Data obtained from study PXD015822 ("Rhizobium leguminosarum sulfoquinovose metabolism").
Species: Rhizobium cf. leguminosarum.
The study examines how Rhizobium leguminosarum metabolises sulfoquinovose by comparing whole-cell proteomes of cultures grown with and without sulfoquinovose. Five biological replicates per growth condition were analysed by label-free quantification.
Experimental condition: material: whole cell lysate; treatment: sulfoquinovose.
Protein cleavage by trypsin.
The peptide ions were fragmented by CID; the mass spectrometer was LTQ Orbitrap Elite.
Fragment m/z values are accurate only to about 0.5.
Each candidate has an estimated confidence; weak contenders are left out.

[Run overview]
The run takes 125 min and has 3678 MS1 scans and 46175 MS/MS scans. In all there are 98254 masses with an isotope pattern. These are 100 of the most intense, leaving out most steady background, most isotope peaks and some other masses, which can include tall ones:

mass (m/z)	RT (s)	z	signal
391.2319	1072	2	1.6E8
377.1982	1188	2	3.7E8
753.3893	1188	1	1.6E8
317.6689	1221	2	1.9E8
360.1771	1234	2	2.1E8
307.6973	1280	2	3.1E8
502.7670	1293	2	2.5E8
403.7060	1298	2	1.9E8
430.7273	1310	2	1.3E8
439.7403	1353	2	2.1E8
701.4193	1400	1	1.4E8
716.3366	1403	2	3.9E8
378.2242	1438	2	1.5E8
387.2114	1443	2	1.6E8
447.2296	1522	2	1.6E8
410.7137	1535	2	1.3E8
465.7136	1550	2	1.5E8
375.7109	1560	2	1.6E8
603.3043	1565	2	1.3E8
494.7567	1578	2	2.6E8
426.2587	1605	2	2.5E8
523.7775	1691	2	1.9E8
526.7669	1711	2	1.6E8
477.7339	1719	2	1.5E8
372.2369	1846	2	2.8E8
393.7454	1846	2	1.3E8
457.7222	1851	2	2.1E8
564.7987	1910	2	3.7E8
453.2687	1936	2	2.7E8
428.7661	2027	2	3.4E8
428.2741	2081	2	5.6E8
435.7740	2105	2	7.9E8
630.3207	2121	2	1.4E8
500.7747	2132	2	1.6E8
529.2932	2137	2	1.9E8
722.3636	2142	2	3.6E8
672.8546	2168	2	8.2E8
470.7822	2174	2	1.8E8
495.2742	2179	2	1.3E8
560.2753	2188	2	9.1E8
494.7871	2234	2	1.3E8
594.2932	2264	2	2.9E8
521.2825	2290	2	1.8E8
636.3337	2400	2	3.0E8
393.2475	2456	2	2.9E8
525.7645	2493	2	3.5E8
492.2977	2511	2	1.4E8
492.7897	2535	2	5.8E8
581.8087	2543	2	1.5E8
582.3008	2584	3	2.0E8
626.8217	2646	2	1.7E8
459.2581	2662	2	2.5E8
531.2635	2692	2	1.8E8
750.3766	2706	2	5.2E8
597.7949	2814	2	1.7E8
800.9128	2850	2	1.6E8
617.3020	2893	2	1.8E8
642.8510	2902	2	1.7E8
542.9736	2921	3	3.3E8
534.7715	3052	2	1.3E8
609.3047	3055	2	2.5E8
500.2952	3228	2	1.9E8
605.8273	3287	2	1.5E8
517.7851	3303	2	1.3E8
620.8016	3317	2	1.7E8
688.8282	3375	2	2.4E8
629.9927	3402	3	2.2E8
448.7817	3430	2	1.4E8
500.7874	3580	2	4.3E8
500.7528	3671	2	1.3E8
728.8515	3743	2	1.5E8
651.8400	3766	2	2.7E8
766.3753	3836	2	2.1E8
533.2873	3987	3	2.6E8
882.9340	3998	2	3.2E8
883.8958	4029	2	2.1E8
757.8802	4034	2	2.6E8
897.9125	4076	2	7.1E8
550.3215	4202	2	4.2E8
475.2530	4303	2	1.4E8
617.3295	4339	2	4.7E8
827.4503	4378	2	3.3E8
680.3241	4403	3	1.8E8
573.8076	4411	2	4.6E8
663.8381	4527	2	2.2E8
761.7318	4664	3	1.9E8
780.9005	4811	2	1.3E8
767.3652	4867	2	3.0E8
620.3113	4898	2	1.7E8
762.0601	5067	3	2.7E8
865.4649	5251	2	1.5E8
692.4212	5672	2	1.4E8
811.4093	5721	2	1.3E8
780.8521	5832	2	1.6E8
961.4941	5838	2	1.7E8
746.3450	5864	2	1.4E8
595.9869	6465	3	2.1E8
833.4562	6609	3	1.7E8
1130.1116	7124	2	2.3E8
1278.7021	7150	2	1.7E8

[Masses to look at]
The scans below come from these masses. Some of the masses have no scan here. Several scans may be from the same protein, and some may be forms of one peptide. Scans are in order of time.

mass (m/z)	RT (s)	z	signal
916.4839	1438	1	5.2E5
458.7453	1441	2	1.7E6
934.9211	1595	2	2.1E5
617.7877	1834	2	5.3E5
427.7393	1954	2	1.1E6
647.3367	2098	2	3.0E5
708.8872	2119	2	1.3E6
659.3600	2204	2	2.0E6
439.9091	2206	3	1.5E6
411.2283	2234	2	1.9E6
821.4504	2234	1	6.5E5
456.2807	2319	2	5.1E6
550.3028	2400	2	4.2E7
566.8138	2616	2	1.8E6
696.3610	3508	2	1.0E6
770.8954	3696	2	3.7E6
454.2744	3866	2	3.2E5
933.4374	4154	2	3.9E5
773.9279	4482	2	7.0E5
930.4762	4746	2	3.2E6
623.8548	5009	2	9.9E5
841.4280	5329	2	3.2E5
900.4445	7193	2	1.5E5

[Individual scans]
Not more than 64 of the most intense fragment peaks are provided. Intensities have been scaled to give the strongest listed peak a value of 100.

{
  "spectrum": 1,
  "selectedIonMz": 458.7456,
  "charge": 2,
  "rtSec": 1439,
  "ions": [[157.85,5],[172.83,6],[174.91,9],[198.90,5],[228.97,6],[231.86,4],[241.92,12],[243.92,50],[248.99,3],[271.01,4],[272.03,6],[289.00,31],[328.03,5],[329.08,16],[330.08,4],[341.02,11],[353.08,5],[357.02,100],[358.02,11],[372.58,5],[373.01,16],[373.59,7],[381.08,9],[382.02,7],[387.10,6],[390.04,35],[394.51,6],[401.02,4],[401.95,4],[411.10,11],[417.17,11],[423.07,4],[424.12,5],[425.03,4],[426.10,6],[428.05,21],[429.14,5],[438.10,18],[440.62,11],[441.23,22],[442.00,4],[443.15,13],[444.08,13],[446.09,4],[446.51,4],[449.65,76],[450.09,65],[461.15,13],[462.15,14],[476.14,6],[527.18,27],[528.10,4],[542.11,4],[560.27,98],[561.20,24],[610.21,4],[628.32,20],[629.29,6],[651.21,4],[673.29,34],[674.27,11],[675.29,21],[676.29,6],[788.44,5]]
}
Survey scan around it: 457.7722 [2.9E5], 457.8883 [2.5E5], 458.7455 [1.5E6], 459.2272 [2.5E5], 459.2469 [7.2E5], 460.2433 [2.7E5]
Top candidate: DGALVATGGR
How sure: 0.99
Alternatives: none
From: Phosphoribosylamine--glycine ligase (purD, A0A7Y2W811, Rhizobium laguerreae)
Fragment assignments: b2 = 172.83; y1 = 174.91; b3 = 243.92; y3-H2O = 271.01; y3 = 289.00; a4 = 329.08; b4 = 357.02; b4 isotope = 358.02; y4-NH3 or y8++ = 373.01; y4 = 390.04; b5-H2O = 438.10; y5-H2O = 443.15; precursor-H2O++ = 449.65; y5 = 461.15; b6 = 527.18; b6 isotope = 528.10; y6-H2O = 542.11; y6 = 560.27; y6 isotope = 561.20; b7-H2O = 610.21; b7 = 628.32; b7 isotope = 629.29; y7 = 673.29; y7 isotope = 674.27

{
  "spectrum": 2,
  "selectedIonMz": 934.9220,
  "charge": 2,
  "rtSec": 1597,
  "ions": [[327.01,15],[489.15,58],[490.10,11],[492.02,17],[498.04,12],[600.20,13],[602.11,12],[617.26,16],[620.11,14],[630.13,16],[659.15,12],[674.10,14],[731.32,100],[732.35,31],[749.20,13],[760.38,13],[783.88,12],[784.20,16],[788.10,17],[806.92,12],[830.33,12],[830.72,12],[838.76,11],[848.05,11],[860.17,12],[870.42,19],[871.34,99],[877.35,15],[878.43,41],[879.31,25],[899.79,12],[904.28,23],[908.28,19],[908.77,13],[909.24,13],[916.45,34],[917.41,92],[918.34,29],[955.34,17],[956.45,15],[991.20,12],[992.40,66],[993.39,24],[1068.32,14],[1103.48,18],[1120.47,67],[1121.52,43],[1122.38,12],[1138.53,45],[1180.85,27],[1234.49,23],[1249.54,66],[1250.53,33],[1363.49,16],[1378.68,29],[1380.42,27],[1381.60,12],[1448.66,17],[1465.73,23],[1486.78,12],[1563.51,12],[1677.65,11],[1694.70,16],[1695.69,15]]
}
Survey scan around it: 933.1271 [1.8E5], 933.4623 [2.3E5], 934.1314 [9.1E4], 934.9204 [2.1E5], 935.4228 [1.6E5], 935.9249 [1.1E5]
Top candidate: SSQTSEEQNFNQSNIR
How sure: 0.99
Alternatives: none
From: Sugar transporter (ELI03_23130, A0A4Q8Y925, Rhizobium leguminosarum)
Fragment assignments: y4 = 489.15; y4 isotope = 490.10; y5-NH3 = 600.20; b6-H2O = 602.11; y5 = 617.26; b6 = 620.11; y6 = 731.32; y6 isotope = 732.35; b7 = 749.20; y13++ = 783.88; y14++ = 848.05; b8 = 877.35; y7 = 878.43; y7 isotope = 879.31; b9 = 991.20; y8 = 992.40; y8 isotope = 993.39; y9-NH3 = 1103.48; y9 = 1120.47; y9 isotope = 1121.52; b10 = 1138.53; b11-H2O = 1234.49; y10 = 1249.54; y10 isotope = 1250.53; b12-NH3 = 1363.49; y11 = 1378.68; b12 = 1380.42; b12 isotope = 1381.60; y12-NH3 = 1448.66; y12 = 1465.73; b14-H2O = 1563.51; b15-NH3 or y14-NH3 = 1677.65; y14 or b15 = 1694.70

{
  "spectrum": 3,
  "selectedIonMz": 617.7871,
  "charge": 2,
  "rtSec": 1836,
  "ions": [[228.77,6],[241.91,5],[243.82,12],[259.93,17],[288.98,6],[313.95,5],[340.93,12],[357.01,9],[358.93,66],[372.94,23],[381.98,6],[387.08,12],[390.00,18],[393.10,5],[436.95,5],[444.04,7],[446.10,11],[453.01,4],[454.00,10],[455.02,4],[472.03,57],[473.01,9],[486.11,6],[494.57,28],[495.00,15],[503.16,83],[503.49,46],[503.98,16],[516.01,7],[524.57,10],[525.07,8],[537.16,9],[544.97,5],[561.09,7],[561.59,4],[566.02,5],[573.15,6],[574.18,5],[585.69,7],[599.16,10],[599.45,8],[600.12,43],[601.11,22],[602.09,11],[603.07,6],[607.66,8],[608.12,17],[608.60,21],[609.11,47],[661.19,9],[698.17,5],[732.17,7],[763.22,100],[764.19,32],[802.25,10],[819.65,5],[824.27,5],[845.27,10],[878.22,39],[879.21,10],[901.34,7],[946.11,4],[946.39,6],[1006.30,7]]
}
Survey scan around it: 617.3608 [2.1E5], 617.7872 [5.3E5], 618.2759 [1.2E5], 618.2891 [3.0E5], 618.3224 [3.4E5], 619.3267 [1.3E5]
Top candidate: LDQDPEFTGGR
How sure: 0.99
Alternatives: none
From: Sugar transporter (ELI03_23130, A0A4Q8Y925, Rhizobium leguminosarum)
Fragment assignments: y3 = 288.98; b3 = 357.01; y4 = 390.00; a4 = 444.04; b4-H2O = 454.00; b4 = 472.03; b4 isotope = 473.01; y9++ = 503.49; y5 = 537.16; y10++ = 561.09; precursor-H2O++ = 609.11; b6 = 698.17; y7 = 763.22; y7 isotope = 764.19; b7 = 845.27; y8 = 878.22; y8 isotope = 879.21; b8 = 946.39; y9 = 1006.30

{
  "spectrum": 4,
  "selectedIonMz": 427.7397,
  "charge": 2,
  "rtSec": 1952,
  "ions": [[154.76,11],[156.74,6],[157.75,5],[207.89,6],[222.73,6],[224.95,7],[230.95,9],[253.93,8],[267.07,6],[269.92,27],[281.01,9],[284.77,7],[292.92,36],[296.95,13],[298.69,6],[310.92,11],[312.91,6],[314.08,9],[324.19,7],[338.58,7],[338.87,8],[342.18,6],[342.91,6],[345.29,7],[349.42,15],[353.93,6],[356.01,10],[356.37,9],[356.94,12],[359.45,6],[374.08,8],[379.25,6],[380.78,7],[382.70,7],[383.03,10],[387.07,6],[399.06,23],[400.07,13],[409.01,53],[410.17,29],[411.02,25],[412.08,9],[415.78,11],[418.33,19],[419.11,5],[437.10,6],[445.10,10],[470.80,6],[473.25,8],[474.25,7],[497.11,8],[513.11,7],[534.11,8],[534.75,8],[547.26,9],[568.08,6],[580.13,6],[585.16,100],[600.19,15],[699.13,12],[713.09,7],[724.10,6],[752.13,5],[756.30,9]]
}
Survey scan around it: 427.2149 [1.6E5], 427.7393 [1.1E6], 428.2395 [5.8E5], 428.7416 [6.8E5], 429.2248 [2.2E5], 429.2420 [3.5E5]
Top candidate: unidentified

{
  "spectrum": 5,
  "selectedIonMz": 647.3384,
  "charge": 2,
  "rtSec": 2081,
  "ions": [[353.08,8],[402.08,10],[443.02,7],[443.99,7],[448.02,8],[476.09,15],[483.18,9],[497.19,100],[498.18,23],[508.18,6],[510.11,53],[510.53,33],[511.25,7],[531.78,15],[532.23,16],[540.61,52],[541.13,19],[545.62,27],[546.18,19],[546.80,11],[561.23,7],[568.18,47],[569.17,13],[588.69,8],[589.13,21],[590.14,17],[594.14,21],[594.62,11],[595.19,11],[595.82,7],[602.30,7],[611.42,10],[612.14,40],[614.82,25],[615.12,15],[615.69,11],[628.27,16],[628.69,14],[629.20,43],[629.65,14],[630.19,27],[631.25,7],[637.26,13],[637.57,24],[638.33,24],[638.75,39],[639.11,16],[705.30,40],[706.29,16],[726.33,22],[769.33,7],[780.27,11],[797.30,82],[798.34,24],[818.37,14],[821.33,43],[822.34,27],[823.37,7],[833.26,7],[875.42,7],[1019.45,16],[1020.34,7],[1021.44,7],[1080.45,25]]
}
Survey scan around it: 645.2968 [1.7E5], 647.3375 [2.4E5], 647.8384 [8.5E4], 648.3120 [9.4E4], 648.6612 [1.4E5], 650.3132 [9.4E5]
Top candidate: NVDFIHAPPQR
How sure: 0.99
Alternatives: none
From: ABC transporter permease (ELH90_32480, A0A444IGJ4, Rhizobium leguminosarum)
Fragment assignments: y6++ = 353.08; b4 = 476.09; y8++ = 483.18; y4 = 497.19; y4 isotope = 498.18; y9++ = 540.61; a5 = 561.23; y5 = 568.18; y5 isotope = 569.17; b5 = 589.13; y6 = 705.30; y6 isotope = 706.29; b6 = 726.33; a7 = 769.33; b7-NH3 = 780.27; b7 = 797.30; b7 isotope = 798.34; y7 = 818.37; y9 = 1080.45

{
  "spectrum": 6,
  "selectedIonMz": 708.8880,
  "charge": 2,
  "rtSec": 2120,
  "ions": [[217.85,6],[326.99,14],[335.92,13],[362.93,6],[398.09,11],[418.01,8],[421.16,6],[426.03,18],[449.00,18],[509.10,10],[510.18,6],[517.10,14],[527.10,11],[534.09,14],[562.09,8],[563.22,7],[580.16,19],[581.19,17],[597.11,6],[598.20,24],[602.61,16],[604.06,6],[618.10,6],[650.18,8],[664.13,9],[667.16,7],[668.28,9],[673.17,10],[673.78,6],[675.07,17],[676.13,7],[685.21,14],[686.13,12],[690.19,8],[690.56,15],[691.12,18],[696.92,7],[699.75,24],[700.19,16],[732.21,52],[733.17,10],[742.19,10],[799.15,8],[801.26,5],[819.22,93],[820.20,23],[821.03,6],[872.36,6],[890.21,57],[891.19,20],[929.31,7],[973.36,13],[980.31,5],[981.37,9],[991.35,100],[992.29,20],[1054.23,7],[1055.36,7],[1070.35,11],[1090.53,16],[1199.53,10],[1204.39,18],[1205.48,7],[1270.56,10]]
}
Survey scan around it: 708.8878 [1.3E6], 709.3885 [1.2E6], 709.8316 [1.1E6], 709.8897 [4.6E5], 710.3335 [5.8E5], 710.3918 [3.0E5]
Top candidate: VLNVTASGGTVAEAK
How sure: 0.99
Alternatives: none
From: Phosphoribosylamine--glycine ligase (purD, A0A7Y2W811, Rhizobium laguerreae)
Fragment assignments: y2 = 217.85; b3 = 326.99; a4 = 398.09; y4 = 418.01; b4 = 426.03; b5-H2O = 509.10; y5 = 517.10; b5 = 527.10; b6-H2O = 580.16; b6 = 598.20; y13++ = 602.61; y6 = 618.10; y14-H2O++ = 650.18; b7-H2O = 667.16; y7 = 675.07; y7 isotope = 676.13; b7 = 685.21; precursor-H2O++ = 699.75; y8 = 732.21; y8 isotope = 733.17; b8 = 742.19; b9 = 799.15; y9-H2O = 801.26; y9 = 819.22; y9 isotope = 820.20; y10 = 890.21; y10 isotope = 891.19; y11-H2O = 973.36; b11-H2O = 981.37; y11 = 991.35; y11 isotope = 992.29; b12 = 1070.35; y12 = 1090.53; b13 = 1199.53; y13 = 1204.39; y13 isotope = 1205.48; b14 = 1270.56

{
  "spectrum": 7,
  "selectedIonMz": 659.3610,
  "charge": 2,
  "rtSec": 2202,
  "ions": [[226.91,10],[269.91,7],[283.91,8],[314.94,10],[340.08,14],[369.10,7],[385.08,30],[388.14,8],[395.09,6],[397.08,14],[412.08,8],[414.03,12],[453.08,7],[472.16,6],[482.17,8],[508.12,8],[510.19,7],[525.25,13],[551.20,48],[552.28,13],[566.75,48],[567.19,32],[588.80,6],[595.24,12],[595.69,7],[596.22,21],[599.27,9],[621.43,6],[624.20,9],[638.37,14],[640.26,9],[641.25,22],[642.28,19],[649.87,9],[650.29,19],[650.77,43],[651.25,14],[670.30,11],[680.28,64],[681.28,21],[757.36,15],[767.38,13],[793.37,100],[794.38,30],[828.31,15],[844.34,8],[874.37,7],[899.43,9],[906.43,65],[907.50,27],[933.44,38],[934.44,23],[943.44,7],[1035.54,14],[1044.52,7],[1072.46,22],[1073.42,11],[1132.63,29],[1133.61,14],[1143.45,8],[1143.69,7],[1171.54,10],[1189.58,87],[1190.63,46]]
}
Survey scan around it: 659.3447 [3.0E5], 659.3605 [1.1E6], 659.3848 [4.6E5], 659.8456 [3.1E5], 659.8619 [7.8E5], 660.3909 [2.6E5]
Top candidate: KGPELIEYNVR
How sure: 0.99
Alternatives: none
From: Phosphoribosylamine--glycine ligase (purD, A0A7Y2W811, Rhizobium laguerreae)
Fragment assignments: y3 = 388.14; b4-NH3 = 395.09; y6++ = 397.08; b4 = 412.08; b5-NH3 = 508.12; b5 = 525.25; y4 = 551.20; y4 isotope = 552.28; y9++ = 566.75; y10++ = 595.24; b6-NH3 = 621.43; b6 = 638.37; precursor-H2O++ = 650.77; y5 = 680.28; y5 isotope = 681.28; b7 = 767.38; y6 = 793.37; y6 isotope = 794.38; y7 = 906.43; y7 isotope = 907.50; y8 = 1035.54; b9 = 1044.52; y9 = 1132.63; y9 isotope = 1133.61; b10 = 1143.45; y10-H2O = 1171.54; y10 = 1189.58; y10 isotope = 1190.63

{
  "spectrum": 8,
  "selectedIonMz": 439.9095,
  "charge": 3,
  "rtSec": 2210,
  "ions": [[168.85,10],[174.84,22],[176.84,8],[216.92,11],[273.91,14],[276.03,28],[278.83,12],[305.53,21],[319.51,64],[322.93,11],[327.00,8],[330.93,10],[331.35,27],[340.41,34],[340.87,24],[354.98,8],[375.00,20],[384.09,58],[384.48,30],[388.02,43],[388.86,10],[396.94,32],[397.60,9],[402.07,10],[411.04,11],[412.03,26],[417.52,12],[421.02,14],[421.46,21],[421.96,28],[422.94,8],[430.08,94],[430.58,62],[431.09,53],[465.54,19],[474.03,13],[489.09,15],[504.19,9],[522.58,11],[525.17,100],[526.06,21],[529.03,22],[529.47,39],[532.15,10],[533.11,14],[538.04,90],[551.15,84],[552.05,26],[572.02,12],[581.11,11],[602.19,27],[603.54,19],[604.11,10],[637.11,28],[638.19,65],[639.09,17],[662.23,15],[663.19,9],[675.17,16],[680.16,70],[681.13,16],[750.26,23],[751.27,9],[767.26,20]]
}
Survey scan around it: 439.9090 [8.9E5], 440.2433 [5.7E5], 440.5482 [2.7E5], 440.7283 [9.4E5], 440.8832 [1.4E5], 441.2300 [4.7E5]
Same neutral mass as scan 7, at another charge and at about the same time. The peaks in common include that scan's b4, b5, b6, b7, y3, y4, y5 and y6++.
Top candidate: KGPELIEYNVR
How sure: 0.99
Alternatives: none
From: Phosphoribosylamine--glycine ligase (purD, A0A7Y2W811, Rhizobium laguerreae)
Fragment assignments: y1 = 174.84; y2 = 273.91; b6++ = 319.51; y5++ = 340.41; b7++ = 384.09; y3 = 388.02; y3 isotope = 388.86; y6++ = 396.94; b4 = 412.03; b8++ = 465.54; b9++ = 522.58; b5 = 525.17; b5 isotope = 526.06; y4-H2O = 533.11; y4 = 551.15; y4 isotope = 552.05; b6 = 638.19; b6 isotope = 639.09; y5 = 680.16; y5 isotope = 681.13; b7 = 767.26

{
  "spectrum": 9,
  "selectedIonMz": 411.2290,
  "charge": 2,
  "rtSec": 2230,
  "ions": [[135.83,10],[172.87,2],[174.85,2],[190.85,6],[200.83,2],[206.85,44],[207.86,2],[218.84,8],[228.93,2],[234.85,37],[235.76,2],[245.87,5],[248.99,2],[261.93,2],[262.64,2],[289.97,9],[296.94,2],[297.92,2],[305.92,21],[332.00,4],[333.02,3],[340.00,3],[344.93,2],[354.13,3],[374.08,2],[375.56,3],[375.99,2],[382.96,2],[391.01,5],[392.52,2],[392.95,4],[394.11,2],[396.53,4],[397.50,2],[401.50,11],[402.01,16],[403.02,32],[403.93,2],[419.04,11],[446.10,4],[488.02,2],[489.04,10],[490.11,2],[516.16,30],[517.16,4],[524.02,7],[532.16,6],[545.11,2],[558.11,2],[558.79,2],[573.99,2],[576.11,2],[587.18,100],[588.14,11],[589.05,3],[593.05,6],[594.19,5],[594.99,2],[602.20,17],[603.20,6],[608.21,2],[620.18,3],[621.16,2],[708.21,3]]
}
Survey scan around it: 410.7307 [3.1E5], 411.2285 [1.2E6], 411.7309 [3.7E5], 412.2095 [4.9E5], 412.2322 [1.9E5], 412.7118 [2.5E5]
Top candidate: AYALLDR
How sure: 0.98
Alternatives: none
From: Phosphoribosylamine--glycine ligase (purD, A0A7Y2W811, Rhizobium laguerreae)
Fragment assignments: Y immonium = 135.83; y1 = 174.85; a2 = 206.85; b2 = 234.85; y2 = 289.97; b3 = 305.92; y6++ = 375.56; precursor-H2O++ = 402.01; y3 = 403.02; y3 isotope = 403.93; b4 = 419.04; y4 = 516.16; y4 isotope = 517.16; b5 = 532.16; y5 = 587.18; y5 isotope = 588.14

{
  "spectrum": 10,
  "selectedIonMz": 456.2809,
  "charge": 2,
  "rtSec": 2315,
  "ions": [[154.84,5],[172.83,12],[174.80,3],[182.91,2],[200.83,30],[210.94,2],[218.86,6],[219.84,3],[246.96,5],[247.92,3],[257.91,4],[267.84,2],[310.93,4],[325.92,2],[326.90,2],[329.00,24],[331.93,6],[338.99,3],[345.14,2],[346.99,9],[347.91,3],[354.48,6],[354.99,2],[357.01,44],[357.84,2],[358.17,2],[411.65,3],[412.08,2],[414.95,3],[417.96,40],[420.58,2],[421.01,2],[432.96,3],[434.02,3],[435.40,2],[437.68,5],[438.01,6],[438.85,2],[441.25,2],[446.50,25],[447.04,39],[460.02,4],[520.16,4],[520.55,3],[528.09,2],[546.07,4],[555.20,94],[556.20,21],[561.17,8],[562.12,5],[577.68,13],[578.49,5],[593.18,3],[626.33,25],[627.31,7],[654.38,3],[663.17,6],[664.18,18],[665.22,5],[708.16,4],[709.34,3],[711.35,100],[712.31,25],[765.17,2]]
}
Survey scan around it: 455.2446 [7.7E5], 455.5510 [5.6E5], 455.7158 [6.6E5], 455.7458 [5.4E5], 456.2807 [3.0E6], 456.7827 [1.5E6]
Top candidate: AEGVPIVVK
How sure: 0.98
Alternatives: none
From: Phosphoribosylamine--glycine ligase (purD, A0A7Y2W811, Rhizobium laguerreae)
Fragment assignments: a2 = 172.83; b2 = 200.83; b3 = 257.91; a4 = 329.00; b4-H2O = 338.99; y3 = 345.14; b4 = 357.01; b4 isotope = 357.84; y4-NH3 = 441.25; precursor-H2O++ = 447.04; y5 = 555.20; y5 isotope = 556.20; y6 = 654.38; y7 = 711.35; y7 isotope = 712.31

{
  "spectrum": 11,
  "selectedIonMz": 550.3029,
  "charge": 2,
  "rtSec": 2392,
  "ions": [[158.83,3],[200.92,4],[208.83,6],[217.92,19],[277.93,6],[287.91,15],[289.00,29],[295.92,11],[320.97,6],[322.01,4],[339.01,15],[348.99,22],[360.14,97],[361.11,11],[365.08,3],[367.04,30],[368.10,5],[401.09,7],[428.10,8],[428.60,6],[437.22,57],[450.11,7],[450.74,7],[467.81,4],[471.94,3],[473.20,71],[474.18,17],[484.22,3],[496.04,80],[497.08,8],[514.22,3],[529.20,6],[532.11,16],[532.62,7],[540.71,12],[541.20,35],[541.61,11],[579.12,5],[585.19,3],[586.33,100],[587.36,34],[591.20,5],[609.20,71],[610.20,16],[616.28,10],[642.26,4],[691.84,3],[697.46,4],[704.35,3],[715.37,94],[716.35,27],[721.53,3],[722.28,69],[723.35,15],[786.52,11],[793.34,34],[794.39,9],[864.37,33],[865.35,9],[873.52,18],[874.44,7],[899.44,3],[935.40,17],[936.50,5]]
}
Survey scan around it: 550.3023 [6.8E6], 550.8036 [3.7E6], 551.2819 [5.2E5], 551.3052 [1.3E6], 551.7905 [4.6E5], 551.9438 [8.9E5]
Top candidate: unknown

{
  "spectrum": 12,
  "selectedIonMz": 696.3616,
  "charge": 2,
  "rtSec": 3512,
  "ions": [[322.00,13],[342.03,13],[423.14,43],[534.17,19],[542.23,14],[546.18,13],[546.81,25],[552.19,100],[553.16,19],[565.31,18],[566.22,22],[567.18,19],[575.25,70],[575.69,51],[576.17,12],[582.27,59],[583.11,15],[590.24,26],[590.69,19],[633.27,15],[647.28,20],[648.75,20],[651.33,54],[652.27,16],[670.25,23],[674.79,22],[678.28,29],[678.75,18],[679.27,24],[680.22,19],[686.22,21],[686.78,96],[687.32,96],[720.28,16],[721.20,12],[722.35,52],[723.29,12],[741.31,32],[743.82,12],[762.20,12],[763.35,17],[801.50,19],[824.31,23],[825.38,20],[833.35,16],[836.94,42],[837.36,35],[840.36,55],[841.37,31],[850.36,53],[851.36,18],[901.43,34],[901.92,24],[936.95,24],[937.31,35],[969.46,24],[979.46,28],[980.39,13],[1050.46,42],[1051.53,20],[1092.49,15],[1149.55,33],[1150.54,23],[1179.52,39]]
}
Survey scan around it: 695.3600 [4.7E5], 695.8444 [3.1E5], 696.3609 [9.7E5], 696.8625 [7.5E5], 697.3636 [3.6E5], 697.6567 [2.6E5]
Top candidate: VLEAEQAVETFR
How sure: 0.99
Alternatives: none
From: Sugar transporter (ELI03_23130, A0A4Q8Y925, Rhizobium leguminosarum)
Fragment assignments: y2 = 322.00; b3 = 342.03; y3 = 423.14; y4-H2O = 534.17; b5 = 542.23; y4 = 552.19; y4 isotope = 553.16; y10++ = 590.24; y5-H2O = 633.27; y5 = 651.33; b6 = 670.25; precursor-H2O++ = 687.32; y6 = 722.35; b7 = 741.31; y7-NH3 = 833.35; b8 = 840.36; b8 isotope = 841.37; y7 = 850.36; y7 isotope = 851.36; b9 = 969.46; y8 = 979.46; y8 isotope = 980.39; y9 = 1050.46; y9 isotope = 1051.53; y10 = 1179.52

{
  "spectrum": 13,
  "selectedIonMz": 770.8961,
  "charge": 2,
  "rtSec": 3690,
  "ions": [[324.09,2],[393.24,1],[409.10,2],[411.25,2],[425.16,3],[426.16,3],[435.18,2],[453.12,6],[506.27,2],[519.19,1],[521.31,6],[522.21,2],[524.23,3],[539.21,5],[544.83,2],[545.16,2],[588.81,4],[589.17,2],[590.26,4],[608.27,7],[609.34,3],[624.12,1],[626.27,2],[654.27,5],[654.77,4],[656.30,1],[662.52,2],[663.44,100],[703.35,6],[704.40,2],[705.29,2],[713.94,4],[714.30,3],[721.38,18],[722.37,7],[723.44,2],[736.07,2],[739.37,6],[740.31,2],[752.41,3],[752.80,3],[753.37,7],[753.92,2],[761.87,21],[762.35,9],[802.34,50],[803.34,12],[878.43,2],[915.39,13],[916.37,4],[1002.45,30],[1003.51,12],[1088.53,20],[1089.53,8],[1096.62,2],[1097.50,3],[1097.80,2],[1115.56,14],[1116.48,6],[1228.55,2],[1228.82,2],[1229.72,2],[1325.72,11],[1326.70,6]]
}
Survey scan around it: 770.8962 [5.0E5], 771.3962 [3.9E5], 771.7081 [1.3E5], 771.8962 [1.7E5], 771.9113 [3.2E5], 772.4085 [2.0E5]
Top candidate: NTPILSLPDAGEGEK
How sure: 0.99
Alternatives: none
From: Phosphoribosylamine--glycine ligase (purD, A0A7Y2W811, Rhizobium laguerreae)
Fragment assignments: b4-NH3 = 409.10; y5 = 519.19; b5-H2O = 521.31; b5 = 539.21; y6 = 590.26; b6-H2O = 608.27; y13++ = 663.44; y7 = 705.29; y14++ = 713.94; b7-H2O = 721.38; b7 = 739.37; b7 isotope = 740.31; precursor-H2O++ = 761.87; y8 = 802.34; y8 isotope = 803.34; y9 = 915.39; y9 isotope = 916.37; y10 = 1002.45; y10 isotope = 1003.51; y11-H2O = 1097.50; y11 = 1115.56; y11 isotope = 1116.48; y12 = 1228.55; y13 = 1325.72; y13 isotope = 1326.70

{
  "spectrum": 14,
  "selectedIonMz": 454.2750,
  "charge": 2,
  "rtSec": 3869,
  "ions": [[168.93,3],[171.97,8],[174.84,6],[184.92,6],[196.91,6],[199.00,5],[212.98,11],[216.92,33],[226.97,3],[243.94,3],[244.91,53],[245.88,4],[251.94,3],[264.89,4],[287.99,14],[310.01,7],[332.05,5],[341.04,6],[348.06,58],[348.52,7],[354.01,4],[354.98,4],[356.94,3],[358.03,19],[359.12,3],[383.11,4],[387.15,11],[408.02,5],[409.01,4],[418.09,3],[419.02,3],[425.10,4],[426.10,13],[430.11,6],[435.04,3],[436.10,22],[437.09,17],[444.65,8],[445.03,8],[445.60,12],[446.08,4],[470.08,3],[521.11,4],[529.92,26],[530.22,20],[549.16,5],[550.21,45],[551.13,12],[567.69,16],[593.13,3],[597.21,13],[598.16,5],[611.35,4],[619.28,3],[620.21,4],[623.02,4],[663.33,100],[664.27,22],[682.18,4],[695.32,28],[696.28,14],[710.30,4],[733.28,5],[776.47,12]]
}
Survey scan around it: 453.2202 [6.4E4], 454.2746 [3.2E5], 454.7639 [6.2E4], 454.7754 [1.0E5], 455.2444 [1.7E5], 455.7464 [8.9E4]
Top candidate: MLIYVIR
How sure: 0.99
Alternatives: none
From: Phosphoglycerate mutase (A4A59_27895, A0A154ICM7, Rhizobium leguminosarum)
Fragment assignments: a2 = 216.92; b2-H2O = 226.97; b2 = 244.91; y2 = 287.99; b3 = 358.03; b3 isotope = 359.12; y3 = 387.15; precursor-H2O++ = 445.03; b4 = 521.11; y4 = 550.21; y4 isotope = 551.13; b5 = 620.21; y5 = 663.33; y5 isotope = 664.27; b6 = 733.28; y6 = 776.47

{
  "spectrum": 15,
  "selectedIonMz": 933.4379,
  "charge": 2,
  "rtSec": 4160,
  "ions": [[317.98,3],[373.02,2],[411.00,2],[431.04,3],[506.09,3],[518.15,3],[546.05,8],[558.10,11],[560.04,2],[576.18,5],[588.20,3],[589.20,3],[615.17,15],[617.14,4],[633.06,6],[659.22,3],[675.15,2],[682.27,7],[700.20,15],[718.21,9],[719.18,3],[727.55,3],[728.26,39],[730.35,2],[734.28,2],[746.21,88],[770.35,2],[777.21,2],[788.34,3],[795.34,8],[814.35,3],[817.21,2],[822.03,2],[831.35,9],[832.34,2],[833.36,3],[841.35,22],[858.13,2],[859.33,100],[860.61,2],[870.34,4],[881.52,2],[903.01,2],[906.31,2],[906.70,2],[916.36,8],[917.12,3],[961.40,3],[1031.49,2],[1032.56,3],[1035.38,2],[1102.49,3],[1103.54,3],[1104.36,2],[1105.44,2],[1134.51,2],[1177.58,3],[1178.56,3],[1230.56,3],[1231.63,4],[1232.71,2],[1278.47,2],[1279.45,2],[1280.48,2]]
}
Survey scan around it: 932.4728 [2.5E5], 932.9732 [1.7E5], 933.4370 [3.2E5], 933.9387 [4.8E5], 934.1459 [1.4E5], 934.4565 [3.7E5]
Top candidate: EEDYVQAAQLMGASTPR
How sure: 0.99
Alternatives: none
From: ABC transporter permease (ELH90_32480, A0A444IGJ4, Rhizobium leguminosarum)
Fragment assignments: y3 = 373.02; y6 = 588.20; b6-H2O = 746.21; y8-H2O = 814.35; y10 = 1031.49; y11 = 1102.49; y12 = 1230.56

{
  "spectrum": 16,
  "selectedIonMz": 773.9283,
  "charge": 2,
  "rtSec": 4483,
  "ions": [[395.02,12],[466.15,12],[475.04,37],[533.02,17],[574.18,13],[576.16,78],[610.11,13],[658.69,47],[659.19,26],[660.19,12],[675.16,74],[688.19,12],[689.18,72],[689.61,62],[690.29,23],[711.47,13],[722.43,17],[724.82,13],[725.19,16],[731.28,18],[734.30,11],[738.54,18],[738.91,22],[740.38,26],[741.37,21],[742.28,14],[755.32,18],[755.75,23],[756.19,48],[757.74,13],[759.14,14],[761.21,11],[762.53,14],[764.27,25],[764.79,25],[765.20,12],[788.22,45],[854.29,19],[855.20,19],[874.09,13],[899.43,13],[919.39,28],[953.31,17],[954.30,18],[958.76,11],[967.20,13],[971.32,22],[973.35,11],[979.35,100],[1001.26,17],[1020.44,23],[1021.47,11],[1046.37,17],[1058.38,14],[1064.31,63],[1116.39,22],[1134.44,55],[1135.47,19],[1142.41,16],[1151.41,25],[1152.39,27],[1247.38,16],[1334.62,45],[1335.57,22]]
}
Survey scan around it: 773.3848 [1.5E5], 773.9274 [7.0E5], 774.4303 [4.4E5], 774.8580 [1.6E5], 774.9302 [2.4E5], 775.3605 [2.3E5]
Top candidate: LVSLNTMLVTAQEK
How sure: 0.99
Alternatives: none
From: Sugar transporter (ELI03_23130, A0A4Q8Y925, Rhizobium leguminosarum)
Fragment assignments: b4-H2O or y7++ = 395.02; y4 = 475.04; y5 = 576.16; b6-H2O = 610.11; y6 = 675.16; b7 = 759.14; precursor-H2O++ = 764.79; y7 = 788.22; b8-H2O = 854.29; y8 = 919.39; b9-NH3 = 954.30; b9 = 971.32; y9 = 1020.44; y9 isotope = 1021.47; y10-H2O = 1116.39; y10 = 1134.44; y10 isotope = 1135.47; y11 = 1247.38; y12 = 1334.62; y12 isotope = 1335.57

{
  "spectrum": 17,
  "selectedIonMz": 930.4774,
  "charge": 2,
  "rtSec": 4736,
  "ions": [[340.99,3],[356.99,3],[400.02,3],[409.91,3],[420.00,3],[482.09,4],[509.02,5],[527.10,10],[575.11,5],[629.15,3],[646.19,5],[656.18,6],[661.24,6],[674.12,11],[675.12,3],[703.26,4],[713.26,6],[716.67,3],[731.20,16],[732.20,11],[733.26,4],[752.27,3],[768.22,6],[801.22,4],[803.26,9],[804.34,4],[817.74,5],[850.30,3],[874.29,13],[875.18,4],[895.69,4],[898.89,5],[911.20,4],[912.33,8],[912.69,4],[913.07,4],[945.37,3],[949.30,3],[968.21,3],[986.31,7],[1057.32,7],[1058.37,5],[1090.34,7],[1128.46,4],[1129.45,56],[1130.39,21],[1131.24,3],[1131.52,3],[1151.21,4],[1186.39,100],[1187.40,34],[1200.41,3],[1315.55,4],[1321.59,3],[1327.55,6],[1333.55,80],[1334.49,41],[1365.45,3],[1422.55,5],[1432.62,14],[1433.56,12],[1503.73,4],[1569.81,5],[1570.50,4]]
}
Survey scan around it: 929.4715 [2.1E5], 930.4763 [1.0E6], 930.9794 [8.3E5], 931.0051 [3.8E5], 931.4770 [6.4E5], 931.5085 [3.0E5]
Top candidate: ADGLAVFGPSAAAAQLEGSK
How sure: 0.99
Alternatives: none
From: Phosphoribosylamine--glycine ligase (purD, A0A7Y2W811, Rhizobium laguerreae)
Fragment assignments: b4 = 356.99; a5 = 400.02; y4 = 420.00; b6-H2O = 509.02; b6 = 527.10; a7 = 646.19; b7-H2O = 656.18; y6 = 661.24; b7 = 674.12; b7 isotope = 675.12; a8 = 703.26; b8-H2O = 713.26; y15++ = 716.67; b8 = 731.20; y7 = 732.20; y7 isotope = 733.26; y16++ = 752.27; y8 = 803.26; y8 isotope = 804.34; y9 = 874.29; y9 isotope = 875.18; y10 = 945.37; b11 = 986.31; b12 = 1057.32; b12 isotope = 1058.37; b13 = 1128.46; y12 = 1129.45; y12 isotope = 1130.39; y13 = 1186.39; y13 isotope = 1187.40; y14-H2O = 1315.55; b15 = 1327.55; y14 = 1333.55; y14 isotope = 1334.49; b16-H2O = 1422.55; y15 = 1432.62; y15 isotope = 1433.56; y16 = 1503.73

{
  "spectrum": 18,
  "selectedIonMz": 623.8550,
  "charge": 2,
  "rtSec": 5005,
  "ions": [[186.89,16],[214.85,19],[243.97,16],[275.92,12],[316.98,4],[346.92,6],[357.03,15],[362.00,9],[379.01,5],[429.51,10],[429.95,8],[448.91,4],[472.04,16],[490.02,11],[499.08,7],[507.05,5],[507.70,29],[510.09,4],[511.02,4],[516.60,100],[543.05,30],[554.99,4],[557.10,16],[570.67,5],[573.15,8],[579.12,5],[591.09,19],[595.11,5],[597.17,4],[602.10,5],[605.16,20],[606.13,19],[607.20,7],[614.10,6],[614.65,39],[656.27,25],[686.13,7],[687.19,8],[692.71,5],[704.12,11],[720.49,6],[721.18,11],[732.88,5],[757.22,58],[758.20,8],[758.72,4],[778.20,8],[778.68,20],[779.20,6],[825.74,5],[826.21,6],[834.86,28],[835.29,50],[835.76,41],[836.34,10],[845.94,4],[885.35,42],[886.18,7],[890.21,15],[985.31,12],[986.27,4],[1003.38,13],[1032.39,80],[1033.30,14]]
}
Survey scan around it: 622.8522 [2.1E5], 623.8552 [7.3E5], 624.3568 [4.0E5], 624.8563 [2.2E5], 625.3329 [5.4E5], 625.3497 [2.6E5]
Top candidate: TLFQTIADLPK
How sure: 0.99
Alternatives: none
From: Phosphoglycerate mutase (A4A59_27895, A0A154ICM7, Rhizobium leguminosarum)
Fragment assignments: a2 = 186.89; b2 = 214.85; y2 = 243.97; y3 = 357.03; b3 = 362.00; y7++ = 379.01; y4 or b4-H2O = 472.04; b4 = 490.02; y9-H2O++ = 507.70; y9++ = 516.60; y5 = 543.05; y10++ or b5-H2O = 573.15; b5 = 591.09; precursor-H2O++ = 614.65; y6 = 656.27; b6-H2O = 686.13; b6-NH3 = 687.19; b6 = 704.12; y7 = 757.22; y8 = 885.35; y8 isotope = 886.18; b8 = 890.21; b9-H2O = 985.31; b9 = 1003.38; y9 = 1032.39; y9 isotope = 1033.30

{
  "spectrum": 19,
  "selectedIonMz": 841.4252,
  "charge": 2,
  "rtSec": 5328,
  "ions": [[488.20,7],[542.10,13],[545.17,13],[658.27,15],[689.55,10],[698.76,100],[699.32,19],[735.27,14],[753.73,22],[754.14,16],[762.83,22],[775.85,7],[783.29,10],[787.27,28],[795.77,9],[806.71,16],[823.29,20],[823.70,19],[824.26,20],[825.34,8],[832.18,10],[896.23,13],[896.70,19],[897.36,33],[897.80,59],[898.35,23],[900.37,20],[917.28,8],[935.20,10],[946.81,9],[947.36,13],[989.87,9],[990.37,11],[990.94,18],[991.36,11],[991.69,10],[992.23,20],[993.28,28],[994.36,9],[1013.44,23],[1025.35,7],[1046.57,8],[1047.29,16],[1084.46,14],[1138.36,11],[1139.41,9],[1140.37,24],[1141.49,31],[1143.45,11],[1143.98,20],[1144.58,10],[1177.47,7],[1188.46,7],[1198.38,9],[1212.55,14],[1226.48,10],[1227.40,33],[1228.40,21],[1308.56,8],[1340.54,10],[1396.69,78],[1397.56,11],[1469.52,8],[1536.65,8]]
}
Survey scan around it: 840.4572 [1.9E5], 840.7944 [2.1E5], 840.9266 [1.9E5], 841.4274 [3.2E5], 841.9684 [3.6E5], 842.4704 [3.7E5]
Top candidate: LVEISFGDWEGSTIK selected as M+1
How sure: 0.25
Alternatives: LVEISFGDWEGSTLK selected as M+1 [0.25]
Mass alone cannot separate the I and L versions.
From: Phosphoglycerate mutase (A4A59_27895, A0A154ICM7, Rhizobium leguminosarum), if the peptide is right
Fragment assignments for the first candidate: b5 = 542.10; b6 = 689.55; precursor-H2O++ = 832.18; y8 = 935.20; y9 = 992.23; y11 = 1226.48

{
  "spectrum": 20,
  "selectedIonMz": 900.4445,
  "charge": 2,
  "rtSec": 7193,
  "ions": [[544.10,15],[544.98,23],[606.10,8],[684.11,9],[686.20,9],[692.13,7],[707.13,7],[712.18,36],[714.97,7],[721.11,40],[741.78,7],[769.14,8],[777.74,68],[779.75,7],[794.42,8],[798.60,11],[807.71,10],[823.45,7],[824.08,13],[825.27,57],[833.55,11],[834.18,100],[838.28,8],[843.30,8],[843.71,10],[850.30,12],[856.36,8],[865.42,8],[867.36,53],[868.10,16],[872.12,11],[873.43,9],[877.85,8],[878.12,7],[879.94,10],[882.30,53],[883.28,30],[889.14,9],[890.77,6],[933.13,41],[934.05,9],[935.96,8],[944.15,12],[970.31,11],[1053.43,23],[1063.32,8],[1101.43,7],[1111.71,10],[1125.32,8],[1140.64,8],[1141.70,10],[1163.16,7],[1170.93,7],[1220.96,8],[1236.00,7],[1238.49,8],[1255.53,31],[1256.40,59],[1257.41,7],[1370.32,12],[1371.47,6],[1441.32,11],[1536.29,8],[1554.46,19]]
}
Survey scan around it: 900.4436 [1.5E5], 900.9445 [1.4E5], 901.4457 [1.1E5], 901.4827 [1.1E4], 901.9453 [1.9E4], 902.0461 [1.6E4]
Top candidate: no reliable match

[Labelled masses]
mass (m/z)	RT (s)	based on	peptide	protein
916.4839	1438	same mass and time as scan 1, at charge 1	DGALVATGGR	purD
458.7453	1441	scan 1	DGALVATGGR	purD
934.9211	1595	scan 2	SSQTSEEQNFNQSNIR	Sugar transporter (A0A4Q8Y925)
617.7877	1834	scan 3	LDQDPEFTGGR	Sugar transporter (A0A4Q8Y925)
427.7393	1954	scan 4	not assigned	-
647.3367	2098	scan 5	NVDFIHAPPQR	ABC transporter permease (A0A444IGJ4)
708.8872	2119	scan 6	VLNVTASGGTVAEAK	purD
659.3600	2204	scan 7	KGPELIEYNVR	purD
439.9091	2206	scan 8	KGPELIEYNVR	purD
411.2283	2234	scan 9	AYALLDR	purD
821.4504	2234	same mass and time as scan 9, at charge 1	AYALLDR	purD
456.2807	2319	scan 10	AEGVPIVVK	purD
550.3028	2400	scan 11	not assigned	-
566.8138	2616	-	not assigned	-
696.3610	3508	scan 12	VLEAEQAVETFR	Sugar transporter (A0A4Q8Y925)
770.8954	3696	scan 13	NTPILSLPDAGEGEK	purD
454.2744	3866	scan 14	MLIYVIR	Phosphoglycerate mutase (A0A154ICM7)
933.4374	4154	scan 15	EEDYVQAAQLMGASTPR	ABC transporter permease (A0A444IGJ4)
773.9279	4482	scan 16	LVSLNTMLVTAQEK	Sugar transporter (A0A4Q8Y925)
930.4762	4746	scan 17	ADGLAVFGPSAAAAQLEGSK	purD
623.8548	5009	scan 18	TLFQTIADLPK	Phosphoglycerate mutase (A0A154ICM7)
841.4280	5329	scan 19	LVEISFGDWEGSTIK selected as M+1 (only a guess)	Phosphoglycerate mutase (A0A154ICM7), if the peptide is right
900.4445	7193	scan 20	not assigned	-

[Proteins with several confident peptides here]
- Scans 1, 6, 7, 8, 9, 10, 13 and 17: 7 peptides of Phosphoribosylamine--glycine ligase (purD, A0A7Y2W811, Rhizobium laguerreae). These scans cover residues 84-103, 135-143, 276-286, 344-358, 368-392 and 395-401 of its 425 residues.
- Scans 2, 3, 12 and 16: 4 peptides of Sugar transporter (ELI03_23130, A0A4Q8Y925, Rhizobium leguminosarum). These scans cover residues 188-198, 276-287, 305-318 and 460-475 of its 537 residues.
- Scans 5 and 15: 2 peptides of ABC transporter permease (ELH90_32480, A0A444IGJ4, Rhizobium leguminosarum). These scans cover residues 84-94 and 281-297 of its 391 residues.
- Scans 14 and 18: 2 peptides of Phosphoglycerate mutase (A4A59_27895, A0A154ICM7, Rhizobium leguminosarum). These scans cover residues 1-7 and 160-170 of its 196 residues. Scan 19 may belong here too.